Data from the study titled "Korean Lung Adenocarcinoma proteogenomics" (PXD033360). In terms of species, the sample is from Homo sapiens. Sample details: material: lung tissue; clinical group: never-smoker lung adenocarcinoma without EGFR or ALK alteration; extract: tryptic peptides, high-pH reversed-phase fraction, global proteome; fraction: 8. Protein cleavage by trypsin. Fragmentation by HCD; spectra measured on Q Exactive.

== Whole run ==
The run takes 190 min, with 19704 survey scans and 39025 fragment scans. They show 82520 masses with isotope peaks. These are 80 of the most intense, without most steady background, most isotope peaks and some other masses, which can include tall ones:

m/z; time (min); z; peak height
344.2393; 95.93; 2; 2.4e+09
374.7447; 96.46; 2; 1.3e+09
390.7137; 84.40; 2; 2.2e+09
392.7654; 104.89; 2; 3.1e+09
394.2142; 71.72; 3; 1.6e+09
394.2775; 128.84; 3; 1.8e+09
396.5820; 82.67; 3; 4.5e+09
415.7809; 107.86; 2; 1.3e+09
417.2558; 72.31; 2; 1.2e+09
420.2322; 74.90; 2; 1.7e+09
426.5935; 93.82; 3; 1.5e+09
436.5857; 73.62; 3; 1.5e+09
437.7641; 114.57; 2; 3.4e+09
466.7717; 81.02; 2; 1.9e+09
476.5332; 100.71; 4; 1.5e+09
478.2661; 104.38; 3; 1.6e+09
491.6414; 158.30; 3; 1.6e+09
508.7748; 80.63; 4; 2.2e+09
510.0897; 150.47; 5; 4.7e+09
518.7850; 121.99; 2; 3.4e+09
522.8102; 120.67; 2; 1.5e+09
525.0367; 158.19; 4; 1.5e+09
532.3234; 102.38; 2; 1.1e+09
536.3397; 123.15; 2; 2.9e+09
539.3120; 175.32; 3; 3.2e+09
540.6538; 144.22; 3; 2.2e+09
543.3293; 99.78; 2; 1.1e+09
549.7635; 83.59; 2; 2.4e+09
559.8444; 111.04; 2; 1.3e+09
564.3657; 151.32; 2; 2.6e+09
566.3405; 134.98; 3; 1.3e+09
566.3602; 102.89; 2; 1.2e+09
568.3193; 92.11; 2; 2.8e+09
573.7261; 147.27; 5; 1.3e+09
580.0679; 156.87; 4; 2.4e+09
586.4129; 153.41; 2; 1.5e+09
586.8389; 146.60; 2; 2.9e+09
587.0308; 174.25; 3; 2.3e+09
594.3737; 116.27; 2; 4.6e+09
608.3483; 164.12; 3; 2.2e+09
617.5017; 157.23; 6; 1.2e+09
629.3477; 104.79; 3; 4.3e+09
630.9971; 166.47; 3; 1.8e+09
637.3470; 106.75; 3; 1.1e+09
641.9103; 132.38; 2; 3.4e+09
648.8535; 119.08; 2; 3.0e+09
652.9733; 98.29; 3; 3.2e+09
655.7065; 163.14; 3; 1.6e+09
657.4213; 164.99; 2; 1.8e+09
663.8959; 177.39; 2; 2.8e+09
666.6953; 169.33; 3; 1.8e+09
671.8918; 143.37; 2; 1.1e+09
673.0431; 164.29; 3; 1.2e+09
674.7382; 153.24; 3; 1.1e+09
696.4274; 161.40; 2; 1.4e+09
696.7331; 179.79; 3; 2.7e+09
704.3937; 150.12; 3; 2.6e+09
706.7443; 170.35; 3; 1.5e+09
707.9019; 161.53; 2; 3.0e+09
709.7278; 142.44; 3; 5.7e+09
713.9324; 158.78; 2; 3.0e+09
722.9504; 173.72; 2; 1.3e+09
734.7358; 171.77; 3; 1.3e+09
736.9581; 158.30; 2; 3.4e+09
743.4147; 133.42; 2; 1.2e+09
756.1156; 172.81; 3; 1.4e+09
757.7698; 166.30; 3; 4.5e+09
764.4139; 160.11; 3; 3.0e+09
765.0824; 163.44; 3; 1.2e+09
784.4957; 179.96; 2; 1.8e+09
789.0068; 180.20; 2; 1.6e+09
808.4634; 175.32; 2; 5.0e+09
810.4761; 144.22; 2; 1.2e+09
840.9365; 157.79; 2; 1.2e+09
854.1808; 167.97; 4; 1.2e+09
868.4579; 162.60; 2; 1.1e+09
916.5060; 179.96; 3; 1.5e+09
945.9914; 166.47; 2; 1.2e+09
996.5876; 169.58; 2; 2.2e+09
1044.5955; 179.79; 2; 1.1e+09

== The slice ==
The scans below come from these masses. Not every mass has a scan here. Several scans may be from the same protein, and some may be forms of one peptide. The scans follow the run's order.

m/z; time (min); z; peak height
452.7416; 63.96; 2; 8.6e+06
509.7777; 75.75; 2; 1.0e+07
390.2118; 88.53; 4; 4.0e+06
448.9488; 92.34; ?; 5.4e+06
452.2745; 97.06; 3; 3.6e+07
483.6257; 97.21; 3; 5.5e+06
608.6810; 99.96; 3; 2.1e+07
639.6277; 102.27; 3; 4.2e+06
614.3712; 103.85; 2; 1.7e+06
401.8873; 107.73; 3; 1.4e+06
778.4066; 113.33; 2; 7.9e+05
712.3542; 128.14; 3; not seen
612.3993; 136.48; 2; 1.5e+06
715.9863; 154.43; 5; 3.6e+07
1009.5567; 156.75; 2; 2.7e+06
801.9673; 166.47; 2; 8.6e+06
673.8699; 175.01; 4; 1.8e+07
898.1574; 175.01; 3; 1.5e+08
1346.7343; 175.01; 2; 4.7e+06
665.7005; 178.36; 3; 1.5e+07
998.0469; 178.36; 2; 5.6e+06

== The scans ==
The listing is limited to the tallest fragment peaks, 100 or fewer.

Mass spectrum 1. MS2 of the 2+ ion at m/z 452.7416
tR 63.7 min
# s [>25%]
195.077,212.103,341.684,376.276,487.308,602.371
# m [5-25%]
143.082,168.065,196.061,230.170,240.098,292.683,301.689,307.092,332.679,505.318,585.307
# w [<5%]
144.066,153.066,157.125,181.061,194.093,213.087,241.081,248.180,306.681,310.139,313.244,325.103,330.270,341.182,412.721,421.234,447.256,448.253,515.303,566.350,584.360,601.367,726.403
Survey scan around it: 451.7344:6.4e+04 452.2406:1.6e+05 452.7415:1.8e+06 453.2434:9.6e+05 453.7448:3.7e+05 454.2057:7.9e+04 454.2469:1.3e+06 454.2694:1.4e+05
Fragment ions: nothing assigned
Putative peptide: unidentified

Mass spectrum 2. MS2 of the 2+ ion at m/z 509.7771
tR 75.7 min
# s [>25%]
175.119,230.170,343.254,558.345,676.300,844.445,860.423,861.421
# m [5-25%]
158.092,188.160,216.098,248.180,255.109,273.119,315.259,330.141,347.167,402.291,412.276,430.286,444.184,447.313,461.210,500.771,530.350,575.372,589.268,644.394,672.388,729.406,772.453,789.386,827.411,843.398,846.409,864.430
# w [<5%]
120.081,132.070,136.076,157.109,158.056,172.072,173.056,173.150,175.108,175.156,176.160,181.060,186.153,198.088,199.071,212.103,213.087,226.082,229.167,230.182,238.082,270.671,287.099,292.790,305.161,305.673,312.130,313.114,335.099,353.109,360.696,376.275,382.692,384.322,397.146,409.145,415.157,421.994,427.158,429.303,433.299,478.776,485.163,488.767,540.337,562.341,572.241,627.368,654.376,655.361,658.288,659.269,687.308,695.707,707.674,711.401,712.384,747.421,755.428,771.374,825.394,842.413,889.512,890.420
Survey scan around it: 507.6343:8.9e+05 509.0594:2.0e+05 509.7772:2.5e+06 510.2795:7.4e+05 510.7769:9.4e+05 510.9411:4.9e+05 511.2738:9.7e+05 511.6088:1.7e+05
Fragment ions:
y1-H2O: 157.109
y1-NH3: 158.092
internal NG: 172.072
internal GD: 173.056
y1: 175.119
internal SQ-H2O: 198.088
internal SQ: 216.098
intact tag: 230.170
y2-NH3: 273.119
internal NGD: 287.099
a1: 315.259
y3-NH3: 330.141
b1: 343.254
y3: 347.167
a2: 402.291
b2-H2O: 412.276
internal QNGD: 415.157
b2: 430.286
y4-NH3: 444.184
y4: 461.210
precursor-H2O(2+): 500.771
a3: 530.350
b3-H2O: 540.337
b3: 558.345
y5-NH3: 572.241
y5: 589.268
a4: 644.394
b4-H2O: 654.376
b4-NH3: 655.361
y6-H2O: 658.288
y6-NH3: 659.269
b4: 672.388
y6: 676.300
b5-H2O: 711.401
b5-NH3: 712.384
b5: 729.406
b6-NH3: 827.411
Putative peptide: (+229.16)-LSQNGDR
Match probability: 0.99

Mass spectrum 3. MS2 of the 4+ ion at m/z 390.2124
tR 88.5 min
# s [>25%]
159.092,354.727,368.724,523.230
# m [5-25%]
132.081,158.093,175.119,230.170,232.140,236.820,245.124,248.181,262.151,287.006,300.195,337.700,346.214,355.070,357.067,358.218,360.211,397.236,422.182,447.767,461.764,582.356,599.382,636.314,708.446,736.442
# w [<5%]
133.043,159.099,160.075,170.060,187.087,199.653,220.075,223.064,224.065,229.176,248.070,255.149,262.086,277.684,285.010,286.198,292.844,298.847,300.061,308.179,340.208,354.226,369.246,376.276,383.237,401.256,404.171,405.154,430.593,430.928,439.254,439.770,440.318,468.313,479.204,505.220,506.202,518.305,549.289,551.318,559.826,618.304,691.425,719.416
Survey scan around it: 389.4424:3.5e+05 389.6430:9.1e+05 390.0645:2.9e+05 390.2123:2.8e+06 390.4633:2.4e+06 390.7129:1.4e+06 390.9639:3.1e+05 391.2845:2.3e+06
Fragment ions:
imm. C(cam): 133.043
y1-NH3: 158.093
imm. W: 159.092
y1: 175.119
internal C(+57.02)S-CO: 220.075
intact tag: 230.170
y2-NH3: 245.124
internal C(+57.02)S: 248.070
internal TC(+57.02): 262.086
y2: 262.151
b3(2+): 300.195
b5(3+): 308.179
b4-NH3(2+): 360.211
b4(2+): 368.724
y3-H2O: 404.171
y3-NH3: 405.154
y3: 422.182
b5(2+): 461.764
b2-NH3: 468.313
y4-H2O: 505.220
y4-NH3: 506.202
b6(2+): 518.305
y4: 523.230
b7-H2O(2+): 559.826
b3-NH3: 582.356
b3: 599.382
y5-H2O: 618.304
y5: 636.314
a4: 708.446
b4-NH3: 719.416
b4: 736.442
Putative peptide: (+229.16)-RVNHWLTC(+57.02)SR
Match probability: 0.99

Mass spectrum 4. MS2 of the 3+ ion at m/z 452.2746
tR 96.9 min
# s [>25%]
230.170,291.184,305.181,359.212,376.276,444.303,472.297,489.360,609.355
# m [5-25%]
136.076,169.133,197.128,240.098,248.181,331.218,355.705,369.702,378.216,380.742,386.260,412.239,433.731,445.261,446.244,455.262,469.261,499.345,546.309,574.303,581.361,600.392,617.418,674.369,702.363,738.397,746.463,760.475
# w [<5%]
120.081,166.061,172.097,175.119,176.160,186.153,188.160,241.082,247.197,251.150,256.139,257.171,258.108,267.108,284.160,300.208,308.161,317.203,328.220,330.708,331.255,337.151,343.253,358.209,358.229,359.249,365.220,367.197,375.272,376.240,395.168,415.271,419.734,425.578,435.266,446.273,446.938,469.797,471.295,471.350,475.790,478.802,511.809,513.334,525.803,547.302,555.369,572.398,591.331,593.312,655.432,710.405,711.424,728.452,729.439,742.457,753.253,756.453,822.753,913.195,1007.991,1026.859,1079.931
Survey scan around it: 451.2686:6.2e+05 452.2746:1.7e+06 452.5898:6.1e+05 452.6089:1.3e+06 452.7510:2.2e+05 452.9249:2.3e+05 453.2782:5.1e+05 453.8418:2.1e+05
Fragment ions:
intact tag: 230.170
internal EQ-H2O: 240.098
internal IH: 251.150
internal EQ: 258.108
internal HE: 267.108
b3(2+): 305.181
a1: 331.218
b1: 359.212
y1-NH3: 359.249
y4-NH3(2+): 365.220
b4(2+): 369.702
y1: 376.276
internal HEQ: 395.168
b5(2+): 433.731
a2: 444.303
precursor-H2O(3+): 446.273
y2-H2O: 471.350
b2: 472.297
y2: 489.360
a3: 581.361
y3-NH3: 600.392
b3: 609.355
y3: 617.418
a4: 710.405
y4-H2O: 728.452
y4-NH3: 729.439
b4: 738.397
y4: 746.463
Putative peptide: (+229.16)-EIHEQLK(+229.16)
Match probability: 0.99

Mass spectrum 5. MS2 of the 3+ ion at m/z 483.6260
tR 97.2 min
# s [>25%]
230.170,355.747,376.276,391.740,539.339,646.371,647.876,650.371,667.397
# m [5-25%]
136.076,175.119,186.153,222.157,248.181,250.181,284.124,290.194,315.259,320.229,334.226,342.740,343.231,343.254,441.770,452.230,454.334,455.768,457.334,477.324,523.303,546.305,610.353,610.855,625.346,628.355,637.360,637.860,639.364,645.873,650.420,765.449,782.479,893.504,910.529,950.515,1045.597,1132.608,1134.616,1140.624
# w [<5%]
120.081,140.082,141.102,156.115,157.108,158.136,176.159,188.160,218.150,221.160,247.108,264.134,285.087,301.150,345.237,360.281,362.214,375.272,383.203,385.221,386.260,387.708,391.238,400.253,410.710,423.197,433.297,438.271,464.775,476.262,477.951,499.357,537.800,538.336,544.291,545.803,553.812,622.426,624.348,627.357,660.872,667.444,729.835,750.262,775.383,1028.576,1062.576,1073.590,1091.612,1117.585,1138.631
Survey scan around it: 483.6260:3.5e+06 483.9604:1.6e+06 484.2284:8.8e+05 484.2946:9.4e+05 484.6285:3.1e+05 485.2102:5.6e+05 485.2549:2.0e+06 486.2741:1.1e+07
Fragment ions:
imm. Y: 136.076
intact tag: 230.170
b2(2+): 250.181
internal PAD: 284.124
b3-NH3(2+): 290.194
a1: 315.259
b4(2+): 334.226
b1: 343.254
y1: 376.276
y4-NH3(2+): 383.203
b5(2+): 391.740
b6(2+): 455.768
precursor-NH3(3+): 477.951
b2: 499.357
y2: 539.339
y7(2+): 553.812
y3-NH3: 650.371
b4-NH3: 650.420
y3: 667.397
b4: 667.444
b5-NH3: 765.449
b5: 782.479
b6-NH3: 893.504
b6: 910.529
y6: 950.515
a7: 1045.597
b7: 1073.590
Putative peptide: (+229.16)-IRPADQYK(+229.16)
Match probability: 0.98

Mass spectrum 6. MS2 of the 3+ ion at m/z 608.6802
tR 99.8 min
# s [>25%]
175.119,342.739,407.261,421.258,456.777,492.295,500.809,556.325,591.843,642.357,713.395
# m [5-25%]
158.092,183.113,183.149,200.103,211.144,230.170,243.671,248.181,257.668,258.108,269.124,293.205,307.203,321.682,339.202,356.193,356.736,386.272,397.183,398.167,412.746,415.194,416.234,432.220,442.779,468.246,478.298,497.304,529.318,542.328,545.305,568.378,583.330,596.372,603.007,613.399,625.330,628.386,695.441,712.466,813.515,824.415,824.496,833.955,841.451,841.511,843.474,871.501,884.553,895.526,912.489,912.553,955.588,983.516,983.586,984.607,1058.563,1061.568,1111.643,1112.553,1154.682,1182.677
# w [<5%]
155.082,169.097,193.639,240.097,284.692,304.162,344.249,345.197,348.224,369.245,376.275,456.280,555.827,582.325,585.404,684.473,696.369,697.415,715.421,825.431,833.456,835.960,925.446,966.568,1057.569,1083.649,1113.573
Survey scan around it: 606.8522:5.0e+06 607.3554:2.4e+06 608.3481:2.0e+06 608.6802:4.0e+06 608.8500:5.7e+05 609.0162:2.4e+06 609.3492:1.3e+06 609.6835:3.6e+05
Fragment ions:
y1-NH3: 158.092
internal AP: 169.097
y1: 175.119
internal PI-CO: 183.149
b1(2+): 193.639
internal AQ: 200.103
internal PI: 211.144
intact tag: 230.170
internal QE-H2O: 240.097
b2(2+): 257.668
internal QE: 258.108
y2: 304.162
b3(2+): 307.203
y5(2+): 321.682
internal PIQ: 339.202
b4-NH3(2+): 348.224
b4(2+): 356.736
b1: 386.272
b5-NH3(2+): 412.746
y3-NH3: 415.194
b5(2+): 421.258
y3: 432.220
b6(2+): 456.777
internal PIQE: 468.246
b7(2+): 492.295
b2-NH3: 497.304
y4: 545.305
b8(2+): 556.325
b9-NH3(2+): 583.330
a3: 585.404
b9(2+): 591.843
b3-NH3: 596.372
precursor-NH3(3+): 603.007
b3: 613.399
y5-NH3: 625.330
y5: 642.357
a4: 684.473
b4-NH3: 695.441
y6-NH3: 696.369
b4: 712.466
y6: 713.395
a5: 813.515
y7: 841.451
b5: 841.511
a6: 884.553
b6-NH3: 895.526
y8: 912.489
b6: 912.553
a7: 955.588
b7: 983.586
a8: 1083.649
b8: 1111.643
a9: 1154.682
b9: 1182.677
Putative peptide: (+229.16)-RQVVEAAQAPIQER
Match probability: 0.99
Looks chimeric with: (+229.16)-DALVSQPTR, 2+, precursor 608.35. Ions: b2 416.234, b3 529.318, b4 628.386, b5 715.421, b6 843.474, y8 871.501

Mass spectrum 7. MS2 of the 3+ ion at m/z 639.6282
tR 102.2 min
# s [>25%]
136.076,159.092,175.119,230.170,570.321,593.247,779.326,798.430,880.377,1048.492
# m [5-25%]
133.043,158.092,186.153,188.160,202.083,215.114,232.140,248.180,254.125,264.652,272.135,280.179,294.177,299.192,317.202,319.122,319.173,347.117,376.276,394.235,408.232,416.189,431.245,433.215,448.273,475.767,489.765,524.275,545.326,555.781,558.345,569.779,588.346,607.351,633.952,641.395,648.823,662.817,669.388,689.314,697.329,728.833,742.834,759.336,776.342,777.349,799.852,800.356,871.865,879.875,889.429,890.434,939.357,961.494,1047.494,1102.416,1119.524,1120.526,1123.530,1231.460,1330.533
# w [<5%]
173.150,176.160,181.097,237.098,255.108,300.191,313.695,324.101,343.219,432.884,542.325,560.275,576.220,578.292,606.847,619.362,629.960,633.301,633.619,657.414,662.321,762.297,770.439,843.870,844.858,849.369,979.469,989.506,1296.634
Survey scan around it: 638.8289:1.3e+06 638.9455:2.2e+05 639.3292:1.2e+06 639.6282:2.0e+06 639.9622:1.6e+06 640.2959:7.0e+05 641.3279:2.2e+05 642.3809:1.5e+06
Fragment ions:
imm. C(cam): 133.043
imm. Y: 136.076
y1-NH3: 158.092
imm. W: 159.092
y1: 175.119
internal NS: 202.083
y2-NH3: 215.114
intact tag: 230.170
y2: 232.140
b3(2+): 294.177
b1: 317.202
internal C(+57.02)W-CO: 319.122
y3: 319.173
internal YC(+57.02): 324.101
internal C(+57.02)W: 347.117
b5(2+): 408.232
y4-NH3: 416.189
b2: 431.245
y4: 433.215
b6(2+): 489.765
b7(2+): 569.779
b3-NH3: 570.321
y5-NH3: 576.220
y5: 593.247
precursor-H2O(3+): 633.619
precursor-NH3(3+): 633.952
b8(2+): 662.817
b4-NH3: 669.388
b9(2+): 742.834
y6-NH3: 762.297
y6: 779.326
b5-NH3: 798.430
b10(2+): 799.852
b10(2+) 13C: 800.356
y7: 939.357
b6-NH3: 961.494
y8: 1102.416
y9: 1231.460
y10: 1330.533
Putative peptide: (+229.16)-SNRVEYC(+57.02)WC(+57.02)NSGR
Match probability: 0.99

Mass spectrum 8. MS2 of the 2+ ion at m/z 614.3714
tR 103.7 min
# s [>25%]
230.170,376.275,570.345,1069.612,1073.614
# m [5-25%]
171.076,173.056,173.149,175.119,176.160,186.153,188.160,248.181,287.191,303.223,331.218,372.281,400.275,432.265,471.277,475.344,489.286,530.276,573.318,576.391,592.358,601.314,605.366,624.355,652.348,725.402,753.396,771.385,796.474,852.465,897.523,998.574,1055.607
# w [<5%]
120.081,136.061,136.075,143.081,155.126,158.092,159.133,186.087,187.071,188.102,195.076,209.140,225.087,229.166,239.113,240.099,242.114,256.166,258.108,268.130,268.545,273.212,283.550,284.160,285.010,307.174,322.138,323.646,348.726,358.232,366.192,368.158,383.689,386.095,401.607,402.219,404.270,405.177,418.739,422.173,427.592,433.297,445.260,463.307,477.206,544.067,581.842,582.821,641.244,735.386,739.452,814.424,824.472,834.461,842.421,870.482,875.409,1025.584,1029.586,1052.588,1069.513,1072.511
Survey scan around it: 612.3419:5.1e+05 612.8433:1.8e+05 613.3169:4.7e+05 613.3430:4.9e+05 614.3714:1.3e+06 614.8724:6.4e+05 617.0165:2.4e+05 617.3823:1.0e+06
Fragment ions:
imm. Y: 136.075
intact tag: 230.170
a1: 303.223
internal TGY: 322.138
b1: 331.218
y1: 376.275
a2: 404.270
b2: 432.265
b3-H2O: 471.277
y2: 475.344
b3: 489.286
y3: 576.391
precursor-H2O(2+): 605.366
a4: 624.355
b4: 652.348
a5: 725.402
b5-H2O: 735.386
y4: 739.452
b5: 753.396
y5: 796.474
a6: 824.472
b6-H2O: 834.461
b6: 852.465
y6: 897.523
Putative peptide: (+229.16)-TTGYTVK(+229.16)
Match probability: 0.99

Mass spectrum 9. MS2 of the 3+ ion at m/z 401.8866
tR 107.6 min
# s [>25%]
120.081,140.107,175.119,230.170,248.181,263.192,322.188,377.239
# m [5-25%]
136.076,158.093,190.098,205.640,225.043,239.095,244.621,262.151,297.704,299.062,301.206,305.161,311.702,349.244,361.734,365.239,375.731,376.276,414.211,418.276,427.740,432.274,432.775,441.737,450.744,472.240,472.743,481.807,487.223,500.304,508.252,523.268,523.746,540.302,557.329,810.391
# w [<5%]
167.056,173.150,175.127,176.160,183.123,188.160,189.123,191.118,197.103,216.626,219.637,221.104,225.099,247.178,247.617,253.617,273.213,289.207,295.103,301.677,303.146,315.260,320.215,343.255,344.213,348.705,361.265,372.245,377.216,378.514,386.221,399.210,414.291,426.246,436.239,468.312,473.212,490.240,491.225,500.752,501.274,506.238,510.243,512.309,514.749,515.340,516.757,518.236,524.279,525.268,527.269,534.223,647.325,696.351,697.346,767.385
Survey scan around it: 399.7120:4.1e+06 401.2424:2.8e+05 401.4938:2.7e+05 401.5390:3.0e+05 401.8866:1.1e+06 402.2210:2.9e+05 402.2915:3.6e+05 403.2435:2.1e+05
Fragment ions:
imm. F: 120.081
imm. Y: 136.076
y1-NH3: 158.093
y1: 175.119
intact tag: 230.170
y2-NH3: 305.161
y2: 322.188
b3(2+): 348.705
a1: 349.244
b4(2+): 377.216
b1: 377.239
y6(2+): 414.211
b5(2+): 441.737
y4-H2O: 490.240
y4-NH3: 491.225
internal YRGE: 506.238
y4: 508.252
a2: 512.309
b2: 540.302
y5-NH3: 647.325
y6-NH3: 810.391
Putative peptide: (+229.16)-FYRGEFR
Match probability: 0.99

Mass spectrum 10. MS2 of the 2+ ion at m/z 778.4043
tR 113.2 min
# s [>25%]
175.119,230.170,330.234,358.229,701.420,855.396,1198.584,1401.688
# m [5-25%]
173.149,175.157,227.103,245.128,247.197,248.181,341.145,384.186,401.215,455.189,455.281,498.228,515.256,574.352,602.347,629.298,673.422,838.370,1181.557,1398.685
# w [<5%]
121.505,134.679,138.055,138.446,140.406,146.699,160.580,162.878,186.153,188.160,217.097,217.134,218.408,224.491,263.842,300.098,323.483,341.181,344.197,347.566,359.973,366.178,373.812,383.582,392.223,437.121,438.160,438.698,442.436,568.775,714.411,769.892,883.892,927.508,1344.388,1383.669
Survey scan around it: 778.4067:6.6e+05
Fragment ions:
y1: 175.119
internal PF-CO: 217.134
internal PE: 227.103
intact tag: 230.170
internal PF: 245.128
a1: 330.234
internal PEN: 341.145
internal PFV: 344.197
b1: 358.229
y3-NH3: 384.186
y3: 401.215
internal PENN: 455.189
b2: 455.281
y4-NH3: 498.228
y4: 515.256
a3: 574.352
b3: 602.347
y5: 629.298
a4: 673.422
b4: 701.420
precursor-NH3(2+): 769.892
y7-NH3: 838.370
y7: 855.396
b6: 927.508
y10-NH3: 1181.557
y10: 1198.584
Putative peptide: (+229.16)-QPFVPENNPER
Match probability: 0.99

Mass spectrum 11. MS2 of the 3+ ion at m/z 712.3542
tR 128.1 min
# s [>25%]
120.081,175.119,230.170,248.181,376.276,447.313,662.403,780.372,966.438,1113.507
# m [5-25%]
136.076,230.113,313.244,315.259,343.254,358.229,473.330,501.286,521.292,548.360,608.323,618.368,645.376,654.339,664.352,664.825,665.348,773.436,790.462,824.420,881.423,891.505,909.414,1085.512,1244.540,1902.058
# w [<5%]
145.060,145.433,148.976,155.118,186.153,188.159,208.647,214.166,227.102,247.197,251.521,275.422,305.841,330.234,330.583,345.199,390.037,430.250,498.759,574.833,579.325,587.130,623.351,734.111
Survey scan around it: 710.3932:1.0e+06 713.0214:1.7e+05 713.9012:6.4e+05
Fragment ions:
imm. F: 120.081
imm. Y: 136.076
internal SG: 145.060
internal TQ: 230.113
intact tag: 230.170
a1: 330.234
b1: 358.229
y1: 376.276
y2: 447.313
b2: 521.292
y3: 548.360
b3: 608.323
y4-NH3: 645.376
y4: 662.403
b4: 665.348
y5-NH3: 773.436
b5: 780.372
y5: 790.462
a6: 881.423
y6: 891.505
b6: 909.414
b7: 966.438
a8: 1085.512
b8: 1113.507
b9: 1244.540
Putative peptide: (+229.16)-QYSGDEGFMTQNTAK(+229.16)
Match probability: 0.99

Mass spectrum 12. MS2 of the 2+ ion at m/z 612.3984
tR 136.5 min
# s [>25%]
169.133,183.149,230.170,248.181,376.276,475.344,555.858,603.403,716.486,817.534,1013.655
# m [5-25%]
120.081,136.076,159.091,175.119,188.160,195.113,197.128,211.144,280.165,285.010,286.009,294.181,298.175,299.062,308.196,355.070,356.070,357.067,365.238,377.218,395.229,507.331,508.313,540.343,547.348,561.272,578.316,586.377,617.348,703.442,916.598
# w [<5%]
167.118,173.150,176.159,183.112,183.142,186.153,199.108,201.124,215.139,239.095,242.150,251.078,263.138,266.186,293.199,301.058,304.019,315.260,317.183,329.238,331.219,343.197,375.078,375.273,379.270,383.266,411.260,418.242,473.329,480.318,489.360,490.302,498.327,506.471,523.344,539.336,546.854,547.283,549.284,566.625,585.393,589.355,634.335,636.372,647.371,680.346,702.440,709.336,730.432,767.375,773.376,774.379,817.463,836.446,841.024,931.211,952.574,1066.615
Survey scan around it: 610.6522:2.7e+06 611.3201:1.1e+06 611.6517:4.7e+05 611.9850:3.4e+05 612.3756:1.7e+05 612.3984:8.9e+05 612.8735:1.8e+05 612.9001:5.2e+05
Fragment ions:
internal PP-CO: 167.118
internal PV-CO: 169.133
internal VT-H2O: 183.112
a2: 183.149
internal PP: 195.113
internal PV: 197.128
internal VT: 201.124
b2: 211.144
internal TL: 215.139
intact tag: 230.170
internal LQ: 242.150
internal PVT-H2O: 280.165
internal PPV: 294.181
internal PVT: 298.175
b3: 308.196
internal TLQ: 343.197
y1: 376.276
internal PPVT: 395.229
internal PVTL: 411.260
y2: 475.344
a5: 480.318
b5-H2O: 490.302
y7-H2O(2+): 498.327
y7(2+): 507.331
b5: 508.313
y8-H2O(2+): 546.854
y8-NH3(2+): 547.348
y8(2+): 555.858
y3-H2O: 585.393
y3-NH3: 586.377
y3: 603.403
internal PPVTLQ: 636.372
y4: 716.486
y5: 817.534
y6: 916.598
y7: 1013.655
Putative peptide: LPPVTLQVK(+229.16)
Match probability: 0.99

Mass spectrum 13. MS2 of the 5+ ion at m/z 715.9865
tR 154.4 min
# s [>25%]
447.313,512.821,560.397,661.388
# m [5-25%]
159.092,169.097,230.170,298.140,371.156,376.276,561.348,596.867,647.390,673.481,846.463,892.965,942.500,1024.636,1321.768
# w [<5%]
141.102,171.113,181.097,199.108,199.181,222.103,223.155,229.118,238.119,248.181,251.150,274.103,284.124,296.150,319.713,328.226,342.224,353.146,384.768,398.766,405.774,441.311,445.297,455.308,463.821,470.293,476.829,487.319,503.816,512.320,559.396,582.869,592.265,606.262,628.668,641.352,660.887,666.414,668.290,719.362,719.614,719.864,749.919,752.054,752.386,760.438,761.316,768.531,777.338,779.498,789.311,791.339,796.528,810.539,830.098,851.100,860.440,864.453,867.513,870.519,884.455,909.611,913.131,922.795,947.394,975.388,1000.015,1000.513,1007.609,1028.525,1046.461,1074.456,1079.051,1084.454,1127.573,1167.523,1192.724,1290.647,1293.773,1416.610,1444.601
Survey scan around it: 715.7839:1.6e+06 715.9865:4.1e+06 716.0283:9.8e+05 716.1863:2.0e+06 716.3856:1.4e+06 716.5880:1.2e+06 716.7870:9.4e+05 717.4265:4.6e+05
Fragment ions:
internal PA-CO: 141.102
imm. W: 159.092
internal PA: 169.097
internal PT-CO: 171.113
internal PT-H2O: 181.097
internal PT: 199.108
internal HL-CO: 223.155
internal LD: 229.118
intact tag: 230.170
internal HL: 251.150
internal TGD: 274.103
internal DPA: 284.124
internal PAE: 298.140
b4(2+): 342.224
internal PTGD: 371.156
y1: 376.276
b5(2+): 398.766
y5(2+): 405.774
y2: 447.313
b6(2+): 455.308
b2-NH3: 470.293
b2: 487.319
b7-H2O(2+): 503.816
b7(2+): 512.821
y3: 560.397
b8(2+): 561.348
b9(2+): 596.867
y14(3+): 628.668
b10(2+): 661.388
b4-NH3: 666.414
y4: 673.481
y9(2+): 749.919
y18(3+): 752.054
y18(3+) 13C: 752.386
b12(2+): 760.438
a5: 768.531
b5-NH3: 779.498
b5: 796.528
y5: 810.539
b14(2+): 846.463
y21(3+): 851.100
b22(3+): 860.440
y12(2+): 864.453
y13-NH3(2+): 884.455
y13(2+): 892.965
b6: 909.611
y14(2+): 942.500
y15(2+): 1000.015
y15(2+) 13C: 1000.513
b7-NH3: 1007.609
b7: 1024.636
y16(2+): 1028.525
y17(2+): 1079.051
y18(2+): 1127.573
b9: 1192.724
a10: 1293.773
b10: 1321.768
Putative peptide: (+229.16)-TRPVILDPAEPTGDVGGGDRWC(+57.02)WHLLAK(+229.16) selected as M+1
Match probability: 0.99

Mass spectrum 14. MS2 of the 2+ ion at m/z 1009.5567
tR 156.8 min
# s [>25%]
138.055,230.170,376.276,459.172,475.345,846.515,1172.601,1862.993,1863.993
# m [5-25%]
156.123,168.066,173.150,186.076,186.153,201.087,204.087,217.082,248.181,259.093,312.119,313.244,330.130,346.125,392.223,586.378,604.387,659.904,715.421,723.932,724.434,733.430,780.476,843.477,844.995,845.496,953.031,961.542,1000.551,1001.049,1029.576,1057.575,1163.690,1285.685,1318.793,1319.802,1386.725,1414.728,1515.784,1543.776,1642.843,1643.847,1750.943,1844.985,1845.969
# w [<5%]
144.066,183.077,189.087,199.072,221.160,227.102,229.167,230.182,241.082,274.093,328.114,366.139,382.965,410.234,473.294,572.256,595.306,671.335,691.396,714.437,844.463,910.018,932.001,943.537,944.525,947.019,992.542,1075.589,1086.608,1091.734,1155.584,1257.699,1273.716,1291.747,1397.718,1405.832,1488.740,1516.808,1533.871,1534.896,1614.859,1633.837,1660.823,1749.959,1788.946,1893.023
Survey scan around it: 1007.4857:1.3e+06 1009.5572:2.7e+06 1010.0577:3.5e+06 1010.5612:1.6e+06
Fragment ions:
b2-H2O: 183.077
internal SE-CO: 189.087
internal SE-H2O: 199.072
b2: 201.087
internal SE: 217.082
intact tag: 230.170
internal EE-H2O: 241.082
internal EE: 259.093
b3-H2O: 312.119
internal SEE-H2O: 328.114
b3: 330.130
internal SEE: 346.125
y1: 376.276
b4: 459.172
internal K(+229.16)D: 473.294
y2: 475.345
b5: 572.256
y3-H2O: 586.378
y3: 604.387
y7(2+): 659.904
internal LQK(+229.16)D: 714.437
y4-H2O: 715.421
y8(2+): 723.932
y8(2+) 13C: 724.434
y4: 733.430
y9(2+): 780.476
y10(2+): 844.995
y10(2+) 13C: 845.496
y5: 846.515
y6-H2O: 943.537
y12(2+): 953.031
y6: 961.542
precursor-H2O(2+): 1000.551
precursor-NH3(2+): 1001.049
a7: 1029.576
b7: 1057.575
b8-NH3: 1155.584
b8: 1172.601
b9: 1285.685
y7: 1318.793
y7 13C: 1319.802
a10: 1386.725
b10: 1414.728
a11: 1515.784
b11: 1543.776
b12: 1642.843
b12 13C: 1643.847
Putative peptide: (+42.01)-ASEELQK(+229.16)DLEEVK(+229.16)
Match probability: 0.99

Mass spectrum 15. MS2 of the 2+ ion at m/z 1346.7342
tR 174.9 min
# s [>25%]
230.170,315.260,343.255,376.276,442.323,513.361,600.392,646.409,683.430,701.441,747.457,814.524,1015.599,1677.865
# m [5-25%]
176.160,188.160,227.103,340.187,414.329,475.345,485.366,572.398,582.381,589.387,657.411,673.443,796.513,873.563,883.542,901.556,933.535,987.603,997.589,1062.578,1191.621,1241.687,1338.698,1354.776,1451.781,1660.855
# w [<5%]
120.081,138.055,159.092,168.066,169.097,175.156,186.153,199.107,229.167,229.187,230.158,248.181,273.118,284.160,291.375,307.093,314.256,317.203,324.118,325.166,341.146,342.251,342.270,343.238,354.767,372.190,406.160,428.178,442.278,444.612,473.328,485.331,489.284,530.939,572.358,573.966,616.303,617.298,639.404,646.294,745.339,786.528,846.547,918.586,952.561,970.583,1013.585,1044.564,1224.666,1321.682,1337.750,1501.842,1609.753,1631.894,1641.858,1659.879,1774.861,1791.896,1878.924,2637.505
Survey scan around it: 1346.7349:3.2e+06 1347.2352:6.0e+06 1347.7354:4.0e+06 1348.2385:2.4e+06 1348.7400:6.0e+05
Fragment ions:
imm. F: 120.081
imm. W: 159.092
internal PE-CO: 199.107
internal PE: 227.103
intact tag: 230.170
internal TGN: 273.118
a1: 315.260
internal PEL: 340.187
internal NPE: 341.146
b1: 343.255
internal TGNV: 372.190
y1: 376.276
internal FEE: 406.160
a2: 414.329
internal SNPE: 428.178
b2: 442.323
y2: 475.345
a3: 485.366
b3: 513.361
y3-NH3: 572.358
a4: 572.398
b4-H2O: 582.381
y3: 589.387
b4: 600.392
internal PELFE: 616.303
y4: 646.409
a5: 673.443
b5-H2O: 683.430
b5: 701.441
internal PELFEE: 745.339
y5: 747.457
a6: 786.528
b6-H2O: 796.513
b6: 814.524
a7: 873.563
b7-H2O: 883.542
b7: 901.556
y6: 933.535
a8: 987.603
b8-H2O: 997.589
b8: 1015.599
y7-H2O: 1044.564
y7: 1062.578
y8: 1191.621
b10-NH3: 1224.666
b10: 1241.687
y9: 1338.698
b11: 1354.776
y10: 1451.781
b12: 1501.842
y12-NH3: 1660.855
y12: 1677.865
Putative peptide: (+229.16)-IVASTLSNPELFEEWTGNVK(+229.16)
Match probability: 0.99

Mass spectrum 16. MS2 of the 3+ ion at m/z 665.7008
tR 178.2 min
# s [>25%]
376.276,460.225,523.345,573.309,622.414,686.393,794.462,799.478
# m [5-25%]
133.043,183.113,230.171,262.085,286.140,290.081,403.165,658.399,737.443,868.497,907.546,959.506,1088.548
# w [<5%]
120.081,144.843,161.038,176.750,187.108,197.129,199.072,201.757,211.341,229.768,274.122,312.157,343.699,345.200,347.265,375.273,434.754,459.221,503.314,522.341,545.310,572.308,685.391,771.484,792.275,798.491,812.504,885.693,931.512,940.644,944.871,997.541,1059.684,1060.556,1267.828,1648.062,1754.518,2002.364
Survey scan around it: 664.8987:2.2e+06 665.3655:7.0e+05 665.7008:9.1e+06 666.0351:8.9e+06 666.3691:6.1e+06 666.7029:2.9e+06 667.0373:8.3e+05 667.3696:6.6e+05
Fragment ions:
imm. F: 120.081
imm. C(cam): 133.043
intact tag: 230.171
internal C(+57.02)E-CO: 262.085
internal IC(+57.02): 274.122
internal IGD: 286.140
internal C(+57.02)E: 290.081
b1: 345.200
y1: 376.276
internal IC(+57.02)E: 403.165
b2: 460.225
y2: 523.345
a3: 545.310
b3: 573.309
y3: 622.414
a4: 658.399
b4: 686.393
y4: 737.443
a5: 771.484
y5: 794.462
b5: 799.478
y6: 907.546
a6: 931.512
b6: 959.506
a7: 1060.556
b7: 1088.548
Putative peptide: (+229.16)-DDIIIC(+57.02)EIGDVFK(+229.16)
Match probability: 0.99

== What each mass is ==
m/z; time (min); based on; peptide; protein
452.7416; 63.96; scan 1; unlabelled; -
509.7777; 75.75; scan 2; (+229.16)-LSQNGDR; LAD1
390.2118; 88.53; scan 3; (+229.16)-RVNHWLTC(+57.02)SR; MYO6
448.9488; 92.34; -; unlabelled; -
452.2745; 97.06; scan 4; (+229.16)-EIHEQLK(+229.16); OAS2
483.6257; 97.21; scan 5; (+229.16)-IRPADQYK(+229.16); MYO6
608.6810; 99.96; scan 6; (+229.16)-RQVVEAAQAPIQER; LAD1
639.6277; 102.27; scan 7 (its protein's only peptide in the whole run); (+229.16)-SNRVEYC(+57.02)WC(+57.02)NSGR; PLAT (rests on one peptide)
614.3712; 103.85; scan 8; (+229.16)-TTGYTVK(+229.16); CACYBP
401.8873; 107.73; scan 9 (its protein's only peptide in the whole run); (+229.16)-FYRGEFR; NADK2 (rests on one peptide)
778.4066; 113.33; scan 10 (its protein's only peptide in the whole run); (+229.16)-QPFVPENNPER; SURF1 (rests on one peptide)
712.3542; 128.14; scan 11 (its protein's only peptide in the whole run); (+229.16)-QYSGDEGFMTQNTAK(+229.16); MYO5B (rests on one peptide)
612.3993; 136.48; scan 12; LPPVTLQVK(+229.16); LAD1
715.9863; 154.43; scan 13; (+229.16)-TRPVILDPAEPTGDVGGGDRWC(+57.02)WHLLAK(+229.16) selected as M+1; OAS2
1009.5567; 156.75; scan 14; (+42.01)-ASEELQK(+229.16)DLEEVK(+229.16); CACYBP
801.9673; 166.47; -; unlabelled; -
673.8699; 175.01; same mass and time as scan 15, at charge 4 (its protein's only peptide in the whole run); (+229.16)-IVASTLSNPELFEEWTGNVK(+229.16); GOT1 (rests on one peptide)
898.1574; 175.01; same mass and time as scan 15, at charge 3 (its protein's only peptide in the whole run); (+229.16)-IVASTLSNPELFEEWTGNVK(+229.16); GOT1 (rests on one peptide)
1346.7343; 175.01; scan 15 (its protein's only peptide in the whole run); (+229.16)-IVASTLSNPELFEEWTGNVK(+229.16); GOT1 (rests on one peptide)
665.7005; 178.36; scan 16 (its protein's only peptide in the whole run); (+229.16)-DDIIIC(+57.02)EIGDVFK(+229.16); SAMM50 (rests on one peptide)
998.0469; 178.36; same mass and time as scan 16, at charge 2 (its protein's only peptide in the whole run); (+229.16)-DDIIIC(+57.02)EIGDVFK(+229.16); SAMM50 (rests on one peptide)

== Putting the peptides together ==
- Scans 2, 6 and 12: 3 peptides of Ladinin-1 (LAD1, O00515). These scans cover residues 48-54, 99-112 and 336-344 of its 517 residues.
- Scans 3 and 5: 2 peptides of Unconventional myosin-VI (MYO6, Q9UM54). These scans cover residues 783-792 and 1185-1192 of its 1294 residues.
- Scans 4 and 13: 2 peptides of 2'-5'-oligoadenylate synthase 2 (OAS2, P29728). These scans cover residues 434-440 and 631-658 of its 719 residues.
- Scans 8 and 14: 2 peptides of Calcyclin-binding protein (CACYBP, Q9HB71). These scans cover residues 2-14 and 68-74 of its 228 residues.